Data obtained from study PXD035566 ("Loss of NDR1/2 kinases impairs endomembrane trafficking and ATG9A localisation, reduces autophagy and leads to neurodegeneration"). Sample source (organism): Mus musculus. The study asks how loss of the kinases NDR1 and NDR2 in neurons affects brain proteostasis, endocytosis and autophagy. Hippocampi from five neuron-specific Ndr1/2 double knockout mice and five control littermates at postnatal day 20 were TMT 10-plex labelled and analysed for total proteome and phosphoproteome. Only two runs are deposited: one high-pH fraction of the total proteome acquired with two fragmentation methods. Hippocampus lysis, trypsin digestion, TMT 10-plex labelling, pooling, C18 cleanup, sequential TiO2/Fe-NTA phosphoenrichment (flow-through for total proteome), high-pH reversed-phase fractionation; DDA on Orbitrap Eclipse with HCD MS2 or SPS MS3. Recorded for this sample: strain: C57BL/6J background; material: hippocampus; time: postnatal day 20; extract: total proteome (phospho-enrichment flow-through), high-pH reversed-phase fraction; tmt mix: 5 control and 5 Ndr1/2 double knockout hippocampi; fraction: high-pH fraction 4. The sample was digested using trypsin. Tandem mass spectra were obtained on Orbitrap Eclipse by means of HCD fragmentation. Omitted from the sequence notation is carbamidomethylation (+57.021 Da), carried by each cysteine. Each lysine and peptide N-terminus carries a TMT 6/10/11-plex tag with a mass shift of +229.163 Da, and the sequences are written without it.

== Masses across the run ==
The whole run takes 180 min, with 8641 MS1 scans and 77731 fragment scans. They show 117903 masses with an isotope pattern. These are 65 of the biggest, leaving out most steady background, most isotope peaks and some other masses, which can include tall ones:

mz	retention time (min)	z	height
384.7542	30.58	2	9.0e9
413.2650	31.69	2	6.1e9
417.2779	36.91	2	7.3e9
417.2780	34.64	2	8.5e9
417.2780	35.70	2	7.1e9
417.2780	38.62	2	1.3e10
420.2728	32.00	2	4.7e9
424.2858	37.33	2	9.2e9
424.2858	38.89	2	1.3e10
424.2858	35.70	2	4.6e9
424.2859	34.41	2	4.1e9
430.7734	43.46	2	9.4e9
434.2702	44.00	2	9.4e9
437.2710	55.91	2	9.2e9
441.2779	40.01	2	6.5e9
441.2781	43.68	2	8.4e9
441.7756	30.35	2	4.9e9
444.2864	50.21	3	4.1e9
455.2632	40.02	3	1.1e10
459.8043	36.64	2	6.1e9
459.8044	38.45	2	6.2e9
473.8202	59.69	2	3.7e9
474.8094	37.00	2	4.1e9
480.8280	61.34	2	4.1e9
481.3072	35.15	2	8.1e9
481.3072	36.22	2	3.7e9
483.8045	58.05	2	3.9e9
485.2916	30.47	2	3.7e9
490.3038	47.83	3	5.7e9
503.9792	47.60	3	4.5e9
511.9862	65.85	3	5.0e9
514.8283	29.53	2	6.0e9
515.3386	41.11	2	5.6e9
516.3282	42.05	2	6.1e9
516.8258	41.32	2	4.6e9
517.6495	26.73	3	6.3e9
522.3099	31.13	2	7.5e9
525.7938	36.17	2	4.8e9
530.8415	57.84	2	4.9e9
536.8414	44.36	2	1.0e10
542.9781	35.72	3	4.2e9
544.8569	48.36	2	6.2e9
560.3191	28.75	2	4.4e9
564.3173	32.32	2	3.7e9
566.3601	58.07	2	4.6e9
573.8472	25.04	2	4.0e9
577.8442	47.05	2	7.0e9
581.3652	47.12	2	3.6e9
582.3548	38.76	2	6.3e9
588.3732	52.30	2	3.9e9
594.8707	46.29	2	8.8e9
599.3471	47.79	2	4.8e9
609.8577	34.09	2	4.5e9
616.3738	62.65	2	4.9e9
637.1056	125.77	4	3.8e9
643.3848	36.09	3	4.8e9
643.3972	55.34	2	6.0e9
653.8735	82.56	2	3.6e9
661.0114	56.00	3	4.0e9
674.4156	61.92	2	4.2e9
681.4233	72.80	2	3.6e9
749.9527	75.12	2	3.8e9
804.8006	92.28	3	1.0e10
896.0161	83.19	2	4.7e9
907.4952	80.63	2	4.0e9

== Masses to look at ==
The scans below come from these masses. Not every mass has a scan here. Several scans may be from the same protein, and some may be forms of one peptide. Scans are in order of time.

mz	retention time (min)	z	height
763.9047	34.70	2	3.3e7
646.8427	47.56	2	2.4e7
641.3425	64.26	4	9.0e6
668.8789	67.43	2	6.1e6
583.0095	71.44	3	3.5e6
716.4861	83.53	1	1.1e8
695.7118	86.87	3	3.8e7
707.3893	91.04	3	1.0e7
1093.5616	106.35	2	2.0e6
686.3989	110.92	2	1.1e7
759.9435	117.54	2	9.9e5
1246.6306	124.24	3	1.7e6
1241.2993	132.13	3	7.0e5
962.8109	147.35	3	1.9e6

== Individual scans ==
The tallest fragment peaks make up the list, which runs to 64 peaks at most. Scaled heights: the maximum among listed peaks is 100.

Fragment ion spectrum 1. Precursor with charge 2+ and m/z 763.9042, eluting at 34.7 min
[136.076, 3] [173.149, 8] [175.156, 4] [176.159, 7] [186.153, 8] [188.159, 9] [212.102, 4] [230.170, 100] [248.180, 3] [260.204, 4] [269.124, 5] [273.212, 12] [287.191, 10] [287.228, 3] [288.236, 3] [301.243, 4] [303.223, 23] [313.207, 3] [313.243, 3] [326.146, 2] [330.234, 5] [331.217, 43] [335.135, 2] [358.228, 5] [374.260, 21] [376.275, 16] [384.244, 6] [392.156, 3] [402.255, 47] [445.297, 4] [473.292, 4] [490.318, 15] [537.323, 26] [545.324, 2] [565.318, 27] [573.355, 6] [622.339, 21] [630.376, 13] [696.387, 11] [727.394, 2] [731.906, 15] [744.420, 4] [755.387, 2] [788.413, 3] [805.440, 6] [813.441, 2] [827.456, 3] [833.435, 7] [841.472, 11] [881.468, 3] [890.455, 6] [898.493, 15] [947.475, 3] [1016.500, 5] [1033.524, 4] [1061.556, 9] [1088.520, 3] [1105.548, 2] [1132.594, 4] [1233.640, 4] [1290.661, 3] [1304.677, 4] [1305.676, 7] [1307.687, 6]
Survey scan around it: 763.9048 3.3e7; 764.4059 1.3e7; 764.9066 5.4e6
Candidate peptides:
1. TAYGPNGM[Oxidation]NK (99%)
Matched peaks: 230.170 (intact tag); 402.255 (b2); 331.217 (b1); 565.318 (b3); 537.323 (a3); 303.223 (a1); 374.260 (a2); 622.339 (b4); 376.275 (y1); 898.493 (y7-CH4SO); 731.906 (p-CH4SO++); 490.318 (y2); 630.376 (y4-CH4SO); 841.472 (y6-CH4SO); 1061.556 (y8-CH4SO); 833.435 (b6); 890.455 (b7); 384.244 (b2-H2O); 805.440 (a6); 573.355 (y3-CH4SO); 269.124 (int(GPN)); 1132.594 (y9-CH4SO); 744.420 (y5-CH4SO); 212.102 (int(PN)); 473.292 (y2-NH3); 136.076 (imm(Y)); 326.146 (int(GPNG)); 755.387 (p-NH3++)

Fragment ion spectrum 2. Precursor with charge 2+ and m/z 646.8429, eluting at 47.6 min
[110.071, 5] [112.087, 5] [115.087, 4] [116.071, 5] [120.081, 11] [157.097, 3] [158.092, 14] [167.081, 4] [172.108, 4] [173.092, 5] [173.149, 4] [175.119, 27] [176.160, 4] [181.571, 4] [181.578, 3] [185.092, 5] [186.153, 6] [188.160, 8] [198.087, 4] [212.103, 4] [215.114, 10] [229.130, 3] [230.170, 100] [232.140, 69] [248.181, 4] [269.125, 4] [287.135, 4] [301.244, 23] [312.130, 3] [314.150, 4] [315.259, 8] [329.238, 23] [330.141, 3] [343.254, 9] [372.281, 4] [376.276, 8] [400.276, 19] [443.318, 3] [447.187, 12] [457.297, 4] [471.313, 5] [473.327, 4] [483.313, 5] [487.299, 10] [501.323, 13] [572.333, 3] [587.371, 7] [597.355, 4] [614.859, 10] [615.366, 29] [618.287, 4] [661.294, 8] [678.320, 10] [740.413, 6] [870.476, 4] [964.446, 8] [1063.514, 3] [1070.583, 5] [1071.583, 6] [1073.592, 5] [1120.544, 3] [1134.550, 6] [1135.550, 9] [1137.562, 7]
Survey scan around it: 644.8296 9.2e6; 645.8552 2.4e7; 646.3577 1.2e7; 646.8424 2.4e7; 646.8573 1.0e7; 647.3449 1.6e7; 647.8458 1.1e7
Candidate peptides:
1. VATNPSFDGR (99%)
Matched peaks: 230.170 (intact tag); 232.140 (y2); 615.366 (b4); 175.119 (y1); 301.244 (a1); 329.238 (b1); 400.276 (b2); 158.092 (y1-NH3); 501.323 (b3); 447.187 (int(PSFD)); 120.081 (imm(F)); 215.114 (y2-NH3); 678.320 (y6); 964.446 (y9); 661.294 (y6-NH3); 587.371 (a4); 185.092 (int(PS)); 483.313 (b3-H2O); 112.087 (imm(R-NH3)); 173.092 (int(AT)); 269.125 (int(ATN-H2O)); 167.081 (int(PS-H2O)); 473.327 (a3); 597.355 (b4-H2O); 372.281 (a2); 212.103 (int(NP)); 287.135 (int(ATN)); 330.141 (y3-NH3); 157.097 (int(PS-CO))

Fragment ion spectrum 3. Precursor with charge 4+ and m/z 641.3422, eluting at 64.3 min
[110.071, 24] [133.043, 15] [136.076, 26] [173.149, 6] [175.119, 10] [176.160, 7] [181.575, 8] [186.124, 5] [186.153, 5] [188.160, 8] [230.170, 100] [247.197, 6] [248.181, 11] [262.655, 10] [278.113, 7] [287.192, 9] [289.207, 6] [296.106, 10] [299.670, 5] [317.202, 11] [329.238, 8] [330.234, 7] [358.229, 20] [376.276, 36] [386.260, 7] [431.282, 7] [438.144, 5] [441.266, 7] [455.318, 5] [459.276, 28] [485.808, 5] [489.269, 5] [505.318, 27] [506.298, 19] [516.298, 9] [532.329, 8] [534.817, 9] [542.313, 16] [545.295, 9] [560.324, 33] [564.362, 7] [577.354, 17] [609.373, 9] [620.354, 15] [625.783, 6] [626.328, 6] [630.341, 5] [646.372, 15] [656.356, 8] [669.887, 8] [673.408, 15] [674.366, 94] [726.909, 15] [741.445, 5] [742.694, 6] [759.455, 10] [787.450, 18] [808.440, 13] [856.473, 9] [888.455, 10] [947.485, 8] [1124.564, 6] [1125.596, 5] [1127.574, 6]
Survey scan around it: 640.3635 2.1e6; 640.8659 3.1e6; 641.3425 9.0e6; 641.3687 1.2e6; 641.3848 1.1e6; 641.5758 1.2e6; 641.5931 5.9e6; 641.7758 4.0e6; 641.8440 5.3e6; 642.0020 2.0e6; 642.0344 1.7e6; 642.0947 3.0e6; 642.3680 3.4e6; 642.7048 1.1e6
Candidate peptides:
1. GATTNICYNVLDRNVHEK (99%)
Matched peaks: 230.170 (intact tag); 674.366 (b5); 376.276 (y1); 560.324 (b4); 459.276 (b3); 505.318 (y2); 136.076 (imm(Y)); 110.071 (imm(H)); 358.229 (b2); 506.298 (y6++); 787.450 (b6); 542.313 (b4-H2O); 620.354 (y8++); 646.372 (a5); 133.043 (imm(C(cam))); 726.909 (y10++); 808.440 (y11++); 888.455 (y12++); 759.455 (a6); 287.192 (b1); 656.356 (b5-H2O); 669.887 (y9++); 532.329 (a4); 947.485 (b7); 441.266 (b3-H2O); 278.113 (int(YN)); 431.282 (a3); 330.234 (a2); 741.445 (y4); 438.144 (int(CYN))

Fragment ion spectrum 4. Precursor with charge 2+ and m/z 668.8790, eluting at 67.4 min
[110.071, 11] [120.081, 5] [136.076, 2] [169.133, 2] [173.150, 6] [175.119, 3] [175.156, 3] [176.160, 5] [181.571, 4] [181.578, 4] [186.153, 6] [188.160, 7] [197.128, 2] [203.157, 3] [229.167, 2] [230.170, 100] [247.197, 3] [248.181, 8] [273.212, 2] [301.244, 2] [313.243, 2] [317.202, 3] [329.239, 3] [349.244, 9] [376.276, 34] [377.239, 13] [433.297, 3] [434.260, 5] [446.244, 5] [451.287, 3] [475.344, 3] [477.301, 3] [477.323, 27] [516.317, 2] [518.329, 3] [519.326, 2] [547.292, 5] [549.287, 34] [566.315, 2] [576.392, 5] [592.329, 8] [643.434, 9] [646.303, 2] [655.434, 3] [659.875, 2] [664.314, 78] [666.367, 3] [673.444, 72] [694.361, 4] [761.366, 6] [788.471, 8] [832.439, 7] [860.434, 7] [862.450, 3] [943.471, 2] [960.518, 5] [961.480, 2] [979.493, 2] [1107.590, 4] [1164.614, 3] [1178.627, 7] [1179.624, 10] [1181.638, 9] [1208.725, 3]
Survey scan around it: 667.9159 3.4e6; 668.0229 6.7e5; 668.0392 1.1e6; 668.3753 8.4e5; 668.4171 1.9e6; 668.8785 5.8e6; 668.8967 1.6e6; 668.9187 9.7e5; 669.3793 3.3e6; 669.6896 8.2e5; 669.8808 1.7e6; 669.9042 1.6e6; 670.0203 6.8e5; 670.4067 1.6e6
Candidate peptides:
1. FGDDPVTK (99%)
Matched peaks: 230.170 (intact tag); 664.314 (b4); 673.444 (y4); 549.287 (b3); 376.276 (y1); 477.323 (y2); 377.239 (b1); 349.244 (a1); 788.471 (y5); 860.434 (b6); 832.439 (a6); 761.366 (b5); 960.518 (y7); 576.392 (y3); 120.081 (imm(F)); 434.260 (b2); 655.434 (y4-H2O); 646.303 (b4-H2O); 197.128 (int(PV)); 659.875 (p-H2O++); 961.480 (b7); 169.133 (int(PV-CO)); 943.471 (b7-H2O)

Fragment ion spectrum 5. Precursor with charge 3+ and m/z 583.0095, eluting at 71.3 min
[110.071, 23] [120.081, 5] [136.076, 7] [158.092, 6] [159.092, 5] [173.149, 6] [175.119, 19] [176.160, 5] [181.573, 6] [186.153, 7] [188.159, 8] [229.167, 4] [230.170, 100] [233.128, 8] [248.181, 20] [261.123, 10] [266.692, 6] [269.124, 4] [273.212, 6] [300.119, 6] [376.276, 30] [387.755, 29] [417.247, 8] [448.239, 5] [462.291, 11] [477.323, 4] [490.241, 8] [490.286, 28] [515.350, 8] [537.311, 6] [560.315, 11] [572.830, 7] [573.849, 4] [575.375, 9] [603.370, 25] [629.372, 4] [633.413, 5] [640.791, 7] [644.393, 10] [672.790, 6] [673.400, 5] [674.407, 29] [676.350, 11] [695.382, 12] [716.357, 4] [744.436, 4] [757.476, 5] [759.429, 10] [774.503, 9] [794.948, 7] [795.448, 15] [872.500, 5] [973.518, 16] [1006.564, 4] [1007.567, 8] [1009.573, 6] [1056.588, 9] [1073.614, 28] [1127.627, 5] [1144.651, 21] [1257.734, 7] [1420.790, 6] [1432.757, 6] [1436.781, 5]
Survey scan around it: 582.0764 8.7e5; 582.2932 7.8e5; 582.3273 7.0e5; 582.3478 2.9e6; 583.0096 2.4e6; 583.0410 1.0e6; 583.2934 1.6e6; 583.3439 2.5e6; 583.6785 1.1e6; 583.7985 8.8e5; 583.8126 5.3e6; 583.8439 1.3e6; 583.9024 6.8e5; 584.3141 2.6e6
Candidate peptides:
1. PYIAPSDLERK (99%)
Matched peaks: 230.170 (intact tag); 376.276 (y1); 387.755 (y4++); 674.407 (b4); 1073.614 (y7); 490.286 (b2); 603.370 (b3); 1144.651 (y8); 973.518 (b7); 462.291 (a2); 644.393 (y3-NH3); 1056.588 (y7-NH3); 575.375 (a3); 774.503 (y4); 515.350 (y2-NH3); 136.076 (imm(Y)); 572.830 (y8++); 1257.734 (y9); 1420.790 (y10); 537.311 (y7++); 266.692 (y2++); 300.119 (int(PSD)); 757.476 (y4-NH3); 872.500 (y5-NH3); 1127.627 (y8-NH3); 629.372 (y9++)

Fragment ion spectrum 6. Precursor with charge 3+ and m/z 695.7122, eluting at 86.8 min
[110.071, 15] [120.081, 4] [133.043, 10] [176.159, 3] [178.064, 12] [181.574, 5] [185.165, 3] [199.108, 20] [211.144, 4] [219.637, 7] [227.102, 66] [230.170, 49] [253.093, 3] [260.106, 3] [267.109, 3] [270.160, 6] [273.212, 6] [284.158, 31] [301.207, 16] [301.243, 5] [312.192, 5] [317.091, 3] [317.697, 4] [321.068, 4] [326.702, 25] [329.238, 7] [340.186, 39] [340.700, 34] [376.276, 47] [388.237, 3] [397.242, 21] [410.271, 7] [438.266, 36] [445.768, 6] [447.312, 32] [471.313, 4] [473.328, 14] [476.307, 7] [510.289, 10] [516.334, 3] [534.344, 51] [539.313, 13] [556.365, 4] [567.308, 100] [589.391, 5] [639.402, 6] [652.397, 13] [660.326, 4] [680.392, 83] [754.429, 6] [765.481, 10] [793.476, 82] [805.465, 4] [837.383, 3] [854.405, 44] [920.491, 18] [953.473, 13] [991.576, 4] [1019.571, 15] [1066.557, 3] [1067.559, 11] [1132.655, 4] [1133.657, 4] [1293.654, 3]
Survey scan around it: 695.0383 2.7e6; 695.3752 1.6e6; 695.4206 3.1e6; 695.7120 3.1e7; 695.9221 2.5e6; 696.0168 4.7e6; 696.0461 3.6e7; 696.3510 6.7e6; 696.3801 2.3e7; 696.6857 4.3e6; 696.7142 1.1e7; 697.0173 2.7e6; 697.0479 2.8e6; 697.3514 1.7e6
Candidate peptides:
1. AHEILPELVCCSAK (99%)
Matched peaks: 567.308 (b3); 680.392 (b4); 793.476 (b5); 227.102 (int(PE)); 534.344 (y3); 230.170 (intact tag); 376.276 (y1); 854.405 (y5); 340.186 (int(LPE)); 438.266 (b2); 340.700 (b4++); 447.312 (y2); 284.158 (b3++); 397.242 (b5++); 199.108 (int(PE-CO)); 301.207 (b1); 110.071 (imm(H)); 1019.571 (b7); 652.397 (a4); 953.473 (y6); 539.313 (a3); 765.481 (a5); 510.289 (b7++); 133.043 (imm(C(cam))); 410.271 (a2); 219.637 (b2++); 445.768 (b6++); 273.212 (a1); 1133.657 (b8 isotope); 321.068 (int(CC)); 211.144 (int(LP)); 1132.655 (b8); 991.576 (a7); 516.334 (y3-H2O); 1066.557 (y7); 837.383 (y5-NH3); 388.237 (b5-H2O++); 260.106 (int(VC)); 267.109 (int(HE))

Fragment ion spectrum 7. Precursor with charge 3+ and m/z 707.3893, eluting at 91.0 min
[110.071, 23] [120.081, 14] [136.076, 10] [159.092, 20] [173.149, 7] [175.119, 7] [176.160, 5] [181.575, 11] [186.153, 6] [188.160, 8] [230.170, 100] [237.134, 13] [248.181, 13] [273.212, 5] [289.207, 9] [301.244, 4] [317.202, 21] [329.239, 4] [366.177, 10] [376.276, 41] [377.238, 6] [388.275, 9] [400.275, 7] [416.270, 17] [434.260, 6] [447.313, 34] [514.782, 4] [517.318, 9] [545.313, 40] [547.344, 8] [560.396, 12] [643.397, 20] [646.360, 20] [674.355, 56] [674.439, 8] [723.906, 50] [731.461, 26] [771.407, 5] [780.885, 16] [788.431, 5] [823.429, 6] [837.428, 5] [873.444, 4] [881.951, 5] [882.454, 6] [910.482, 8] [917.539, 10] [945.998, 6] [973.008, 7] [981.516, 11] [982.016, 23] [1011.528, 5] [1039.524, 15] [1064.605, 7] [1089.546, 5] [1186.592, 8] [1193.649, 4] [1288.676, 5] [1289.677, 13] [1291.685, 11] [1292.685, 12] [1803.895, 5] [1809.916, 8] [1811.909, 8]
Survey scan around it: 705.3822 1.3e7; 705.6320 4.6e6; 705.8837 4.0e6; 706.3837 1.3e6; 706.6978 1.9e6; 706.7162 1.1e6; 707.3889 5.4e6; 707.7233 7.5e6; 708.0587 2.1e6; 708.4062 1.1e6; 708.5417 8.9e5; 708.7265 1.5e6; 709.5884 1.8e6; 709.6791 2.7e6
Candidate peptides:
1. SVEEPREFWGNIAK (99%)
Matched peaks: 230.170 (intact tag); 674.355 (b4); 723.906 (y10++); 376.276 (y1); 545.313 (b3); 447.313 (y2); 731.461 (y5); 317.202 (b1); 159.092 (imm(W)); 646.360 (a4); 416.270 (b2); 780.885 (b11++); 1039.524 (b7-NH3); 120.081 (imm(F)); 560.396 (y3); 917.539 (y6); 388.275 (a2); 289.207 (a1); 517.318 (a3); 674.439 (y4); 910.482 (b6-NH3); 1186.592 (b8-NH3); 1064.605 (y7); 788.431 (y11++); 771.407 (b5); 837.428 (b12++); 1193.649 (y8)

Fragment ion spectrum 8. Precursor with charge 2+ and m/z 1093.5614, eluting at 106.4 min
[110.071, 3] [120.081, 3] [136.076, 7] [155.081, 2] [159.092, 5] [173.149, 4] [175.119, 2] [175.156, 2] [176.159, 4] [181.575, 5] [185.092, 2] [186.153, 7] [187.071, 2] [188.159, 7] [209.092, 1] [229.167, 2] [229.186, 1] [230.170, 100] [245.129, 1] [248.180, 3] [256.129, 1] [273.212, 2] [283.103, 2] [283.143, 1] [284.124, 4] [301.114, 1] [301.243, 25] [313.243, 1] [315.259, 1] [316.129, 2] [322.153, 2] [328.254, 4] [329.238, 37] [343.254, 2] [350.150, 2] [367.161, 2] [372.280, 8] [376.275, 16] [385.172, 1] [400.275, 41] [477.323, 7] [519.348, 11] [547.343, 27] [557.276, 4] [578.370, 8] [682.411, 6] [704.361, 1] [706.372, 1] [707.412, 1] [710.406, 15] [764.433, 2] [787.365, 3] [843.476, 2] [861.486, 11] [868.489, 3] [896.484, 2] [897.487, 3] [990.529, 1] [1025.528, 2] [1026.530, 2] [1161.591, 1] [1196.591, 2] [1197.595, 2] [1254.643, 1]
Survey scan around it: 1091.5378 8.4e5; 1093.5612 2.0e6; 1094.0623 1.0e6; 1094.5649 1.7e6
Candidate peptides:
1. VAFYWEGNEPGETTK (99%)
Matched peaks: 230.170 (intact tag); 400.275 (b2); 329.238 (b1); 547.343 (b3); 301.243 (a1); 376.275 (y1); 710.406 (b4); 861.486 (y6); 519.348 (a3); 372.280 (a2); 578.370 (y3); 477.323 (y2); 136.076 (imm(Y)); 682.411 (a4); 159.092 (imm(W)); 284.124 (int(EPG)); 120.081 (imm(F)); 868.489 (a5); 155.081 (int(PG)); 764.433 (y5); 322.153 (int(YW-CO)); 1026.530 (b6 isotope); 1025.528 (b6); 843.476 (y6-H2O); 896.484 (b5); 1197.595 (b8 isotope); 187.071 (int(EG)); 283.103 (int(EGN-H2O)); 1196.591 (b8); 350.150 (int(YW)); 316.129 (int(WE)); 707.412 (y4); 385.172 (int(PGET)); 1161.591 (y9); 301.114 (int(EGN)); 990.529 (y7)

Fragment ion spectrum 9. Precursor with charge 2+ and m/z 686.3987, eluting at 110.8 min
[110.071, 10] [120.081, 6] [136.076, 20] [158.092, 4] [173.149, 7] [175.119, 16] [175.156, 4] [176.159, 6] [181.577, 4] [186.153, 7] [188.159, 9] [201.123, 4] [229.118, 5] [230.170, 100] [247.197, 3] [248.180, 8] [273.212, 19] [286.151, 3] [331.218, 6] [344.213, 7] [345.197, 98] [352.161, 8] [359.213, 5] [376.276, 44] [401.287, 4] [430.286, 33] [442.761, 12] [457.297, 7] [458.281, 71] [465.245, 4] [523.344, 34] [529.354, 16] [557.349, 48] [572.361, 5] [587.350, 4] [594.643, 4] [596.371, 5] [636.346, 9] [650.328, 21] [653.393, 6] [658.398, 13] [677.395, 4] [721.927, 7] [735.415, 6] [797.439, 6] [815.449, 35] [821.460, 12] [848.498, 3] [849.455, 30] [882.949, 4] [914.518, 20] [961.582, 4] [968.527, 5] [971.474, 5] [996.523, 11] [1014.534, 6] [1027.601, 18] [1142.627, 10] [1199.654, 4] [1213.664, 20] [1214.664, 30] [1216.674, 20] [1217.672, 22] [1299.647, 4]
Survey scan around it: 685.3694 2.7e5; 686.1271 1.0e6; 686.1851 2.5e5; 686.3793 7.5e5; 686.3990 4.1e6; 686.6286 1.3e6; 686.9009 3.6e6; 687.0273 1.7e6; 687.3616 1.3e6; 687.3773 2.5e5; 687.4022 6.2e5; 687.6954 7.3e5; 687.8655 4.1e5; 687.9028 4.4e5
Candidate peptides:
1. DLVEYFK (95%)
Matched peaks: 230.170 (intact tag); 345.197 (b1); 458.281 (b2); 557.349 (b3); 376.276 (y1); 815.449 (y4); 523.344 (y2); 430.286 (a2); 849.455 (b5); 136.076 (imm(Y)); 914.518 (y5); 1027.601 (y6); 529.354 (a3); 821.460 (a5); 996.523 (b6); 120.081 (imm(F)); 797.439 (y4-H2O); 968.527 (a6); 229.118 (int(VE)); 677.395 (p-H2O++); 201.123 (int(VE-CO))

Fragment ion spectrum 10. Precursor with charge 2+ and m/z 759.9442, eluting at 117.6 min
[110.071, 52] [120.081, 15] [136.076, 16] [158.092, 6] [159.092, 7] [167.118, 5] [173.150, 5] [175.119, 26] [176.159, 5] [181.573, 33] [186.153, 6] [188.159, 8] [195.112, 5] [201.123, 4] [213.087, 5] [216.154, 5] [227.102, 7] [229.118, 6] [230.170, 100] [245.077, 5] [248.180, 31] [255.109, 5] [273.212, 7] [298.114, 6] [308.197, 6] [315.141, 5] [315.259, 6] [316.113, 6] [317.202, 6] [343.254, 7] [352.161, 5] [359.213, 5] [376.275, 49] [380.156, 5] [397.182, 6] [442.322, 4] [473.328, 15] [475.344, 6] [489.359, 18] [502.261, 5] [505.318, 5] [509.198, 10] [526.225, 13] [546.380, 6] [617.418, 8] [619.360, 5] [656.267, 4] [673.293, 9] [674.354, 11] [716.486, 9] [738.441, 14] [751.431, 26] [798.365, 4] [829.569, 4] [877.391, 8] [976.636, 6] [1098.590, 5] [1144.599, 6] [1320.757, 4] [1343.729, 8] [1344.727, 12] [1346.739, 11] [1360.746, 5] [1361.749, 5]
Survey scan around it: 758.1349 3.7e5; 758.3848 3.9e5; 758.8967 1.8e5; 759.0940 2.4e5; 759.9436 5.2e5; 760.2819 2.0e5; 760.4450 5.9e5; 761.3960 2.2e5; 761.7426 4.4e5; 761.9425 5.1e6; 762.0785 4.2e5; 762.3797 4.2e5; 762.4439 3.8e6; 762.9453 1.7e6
Candidate peptides:
1. SLEDLLNEK (60%)
Matched peaks: 230.170 (intact tag); 376.275 (y1); 751.431 (p-NH3++); 674.354 (b4); 317.202 (b1); 505.318 (y2); 619.360 (y3)

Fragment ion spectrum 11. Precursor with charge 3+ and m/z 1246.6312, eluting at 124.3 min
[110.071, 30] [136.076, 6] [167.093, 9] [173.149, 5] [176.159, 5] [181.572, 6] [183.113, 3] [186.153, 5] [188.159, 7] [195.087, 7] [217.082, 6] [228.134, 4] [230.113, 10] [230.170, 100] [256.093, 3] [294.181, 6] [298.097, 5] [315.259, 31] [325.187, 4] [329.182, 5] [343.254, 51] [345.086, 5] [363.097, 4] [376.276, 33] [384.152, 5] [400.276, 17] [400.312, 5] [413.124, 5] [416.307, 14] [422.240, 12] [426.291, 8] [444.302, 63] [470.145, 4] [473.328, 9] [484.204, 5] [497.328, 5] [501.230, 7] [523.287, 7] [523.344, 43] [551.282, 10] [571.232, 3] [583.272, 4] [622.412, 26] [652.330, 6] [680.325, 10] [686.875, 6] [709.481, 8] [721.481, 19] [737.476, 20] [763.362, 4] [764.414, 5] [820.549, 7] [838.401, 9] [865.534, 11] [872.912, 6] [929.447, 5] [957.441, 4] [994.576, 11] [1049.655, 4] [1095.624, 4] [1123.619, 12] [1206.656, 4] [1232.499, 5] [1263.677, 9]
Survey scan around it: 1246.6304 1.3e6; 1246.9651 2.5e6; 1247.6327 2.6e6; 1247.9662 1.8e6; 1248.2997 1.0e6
Candidate peptides:
1. LTPPVQEEM[Oxidation]GHCDSVYLSEVGDTQVVVFK (90%)
Matched peaks: 230.170 (intact tag); 444.302 (b2); 343.254 (b1); 523.344 (y2); 376.276 (y1); 315.259 (a1); 110.071 (imm(H)); 622.412 (y3); 737.476 (b5); 721.481 (y4); 416.307 (a2); 1123.619 (b8); 422.240 (int(PPVQ)); 994.576 (b7); 865.534 (b6); 551.282 (int(PPVQE)); 680.325 (int(PPVQEE)); 230.113 (int(TQ)); 167.093 (int(GH-CO)); 1263.677 (b10-CH4SO); 709.481 (a5); 426.291 (b2-H2O); 820.549 (y5); 195.087 (int(GH)); 294.181 (int(PPV)); 217.082 (int(SE)); 136.076 (imm(Y)); 345.086 (int(CDS-H2O)); 329.182 (int(TQV)); 298.097 (int(HC)); 413.124 (int(HCD)); 363.097 (int(CDS)); 470.145 (int(GHCD)); 1206.656 (b9-CH4SO); 1095.624 (a8); 325.187 (int(PVQ)); 583.272 (int(PVQEE)); 1049.655 (y7); 228.134 (int(VQ))

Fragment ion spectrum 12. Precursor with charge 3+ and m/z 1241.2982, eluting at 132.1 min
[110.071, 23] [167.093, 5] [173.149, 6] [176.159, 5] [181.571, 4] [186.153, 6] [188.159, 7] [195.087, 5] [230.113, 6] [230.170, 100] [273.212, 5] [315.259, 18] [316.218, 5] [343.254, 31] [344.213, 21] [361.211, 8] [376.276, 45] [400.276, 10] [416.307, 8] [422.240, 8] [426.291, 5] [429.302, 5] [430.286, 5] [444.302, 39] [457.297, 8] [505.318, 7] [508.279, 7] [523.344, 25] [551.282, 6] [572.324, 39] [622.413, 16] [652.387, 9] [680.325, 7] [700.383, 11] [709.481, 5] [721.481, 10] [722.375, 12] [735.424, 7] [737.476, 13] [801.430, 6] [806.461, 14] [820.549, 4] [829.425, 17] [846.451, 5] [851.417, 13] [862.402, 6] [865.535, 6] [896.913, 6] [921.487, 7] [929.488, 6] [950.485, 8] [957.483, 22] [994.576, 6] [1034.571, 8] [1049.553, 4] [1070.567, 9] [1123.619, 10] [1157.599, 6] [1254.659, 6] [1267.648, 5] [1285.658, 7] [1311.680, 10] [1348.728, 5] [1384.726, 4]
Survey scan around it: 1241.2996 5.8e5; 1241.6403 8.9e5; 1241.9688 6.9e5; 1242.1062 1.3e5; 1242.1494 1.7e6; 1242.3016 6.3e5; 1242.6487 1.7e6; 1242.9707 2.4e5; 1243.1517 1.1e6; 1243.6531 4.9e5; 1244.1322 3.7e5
Against scan 11, this peptide measures about 16.00 Da lighter. Recurring here: that scan's b6, b7, b8, y1, y2, y3, y4 and y5.
Candidate peptides:
1. LTPPVQEEMGHCDSVYLSEVGDTQVVVFK (99%)
Matched peaks: 230.170 (intact tag); 376.276 (y1); 444.302 (b2); 343.254 (b1); 523.344 (y2); 110.071 (imm(H)); 315.259 (a1); 622.413 (y3); 737.476 (b5); 1123.619 (b8); 1311.680 (b10); 721.481 (y4); 416.307 (a2); 422.240 (int(PPVQ)); 680.325 (int(PPVQEE)); 1254.659 (b9); 896.913 (b14-H2O++); 551.282 (int(PPVQE)); 994.576 (b7); 865.535 (b6); 862.402 (b13++); 426.291 (b2-H2O); 709.481 (a5); 820.549 (y5)
Probably co-isolated: NLDQEQLSQVLDAM[Oxidation]FEK [z=2] - 457.297 (b2); 505.318 (y2); 572.324 (b3); 652.387 (y3); 700.383 (b4); 829.425 (b5); 957.483 (b6); 1070.567 (b7); 1157.599 (b8); 1285.658 (b9); 1384.726 (b10)

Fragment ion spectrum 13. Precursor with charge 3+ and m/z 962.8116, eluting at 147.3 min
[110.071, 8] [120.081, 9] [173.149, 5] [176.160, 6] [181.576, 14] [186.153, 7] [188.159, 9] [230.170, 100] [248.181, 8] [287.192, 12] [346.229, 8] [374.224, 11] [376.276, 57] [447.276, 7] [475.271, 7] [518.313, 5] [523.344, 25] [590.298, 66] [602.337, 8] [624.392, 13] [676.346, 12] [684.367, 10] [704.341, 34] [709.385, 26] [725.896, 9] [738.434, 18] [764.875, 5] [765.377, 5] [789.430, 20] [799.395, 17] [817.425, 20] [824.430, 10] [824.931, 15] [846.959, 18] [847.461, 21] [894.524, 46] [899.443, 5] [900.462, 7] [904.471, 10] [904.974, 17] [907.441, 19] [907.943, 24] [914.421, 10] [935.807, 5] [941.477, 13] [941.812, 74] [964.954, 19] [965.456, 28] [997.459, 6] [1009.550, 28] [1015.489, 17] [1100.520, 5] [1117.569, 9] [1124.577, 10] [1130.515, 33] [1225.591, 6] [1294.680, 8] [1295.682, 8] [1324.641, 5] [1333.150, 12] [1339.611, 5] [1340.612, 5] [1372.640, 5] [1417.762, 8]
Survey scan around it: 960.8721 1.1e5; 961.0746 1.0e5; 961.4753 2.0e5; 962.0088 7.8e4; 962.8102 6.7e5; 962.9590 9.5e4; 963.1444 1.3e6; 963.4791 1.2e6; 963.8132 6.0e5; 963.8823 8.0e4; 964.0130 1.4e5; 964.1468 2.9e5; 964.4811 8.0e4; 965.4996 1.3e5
Candidate peptides:
1. GSTDNLM[Oxidation]DDIERAVDDGVNTFK (99%)
Matched peaks: 230.170 (intact tag); 590.298 (b4); 376.276 (y1); 894.524 (y6); 704.341 (b5); 1130.515 (b9-CH4SO); 1009.550 (y7); 523.344 (y2); 847.461 (y13++ isotope); 789.430 (a6); 817.425 (b6); 846.959 (y13++); 738.434 (y4); 1015.489 (b8-CH4SO); 904.974 (y14++ isotope); 624.392 (y3); 941.477 (p-CH4SO+++); 287.192 (b1); 676.346 (a5); 374.224 (b2); 904.471 (y14++); 1124.577 (y8); 725.896 (y11++); 120.081 (imm(F)); 1295.682 (y10 isotope); 346.229 (a2); 1294.680 (y10); 475.271 (b3); 447.276 (a3); 900.462 (b7-CH4SO); 1372.640 (b11-CH4SO)

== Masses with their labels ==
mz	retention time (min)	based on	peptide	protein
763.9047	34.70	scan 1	TAYGPNGM[Oxidation]NK	Cct8
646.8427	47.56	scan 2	VATNPSFDGR	Atl2
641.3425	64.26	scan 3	GATTNICYNVLDRNVHEK	Acss2
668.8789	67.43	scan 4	FGDDPVTK	Acss2
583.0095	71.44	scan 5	PYIAPSDLERK	Atl2
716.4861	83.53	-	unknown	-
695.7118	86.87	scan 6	AHEILPELVCCSAK	Cct8
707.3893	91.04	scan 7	SVEEPREFWGNIAK	Acss2
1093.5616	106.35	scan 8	VAFYWEGNEPGETTK	Acss2
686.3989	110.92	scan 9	DLVEYFK	Atl2
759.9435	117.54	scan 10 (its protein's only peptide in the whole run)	SLEDLLNEK (uncertain)	Mtus1, if the peptide is right (rests on one peptide)
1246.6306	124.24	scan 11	LTPPVQEEM[Oxidation]GHCDSVYLSEVGDTQVVVFK	Cct8
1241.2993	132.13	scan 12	LTPPVQEEMGHCDSVYLSEVGDTQVVVFK	Cct8
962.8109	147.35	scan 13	GSTDNLM[Oxidation]DDIERAVDDGVNTFK	Cct8

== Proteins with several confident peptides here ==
- Scans 1, 6, 11, 12 and 13: 4 peptides of T-complex protein 1 subunit theta (Cct8, P42932). These scans cover residues 45-54, 139-152, 336-364 and 379-400 of its 548 residues.
- Scans 2, 5 and 9: 3 peptides of Atlastin-2 (Atl2, Q6PA06). These scans cover residues 303-312, 351-357 and 407-417 of its 583 residues.
- Scans 3, 4, 7 and 8: 4 peptides of Acetyl-coenzyme A synthetase, cytoplasmic (Acss2, Q9QXG4). These scans cover residues 54-67, 98-115, 121-135 and 419-426 of its 701 residues.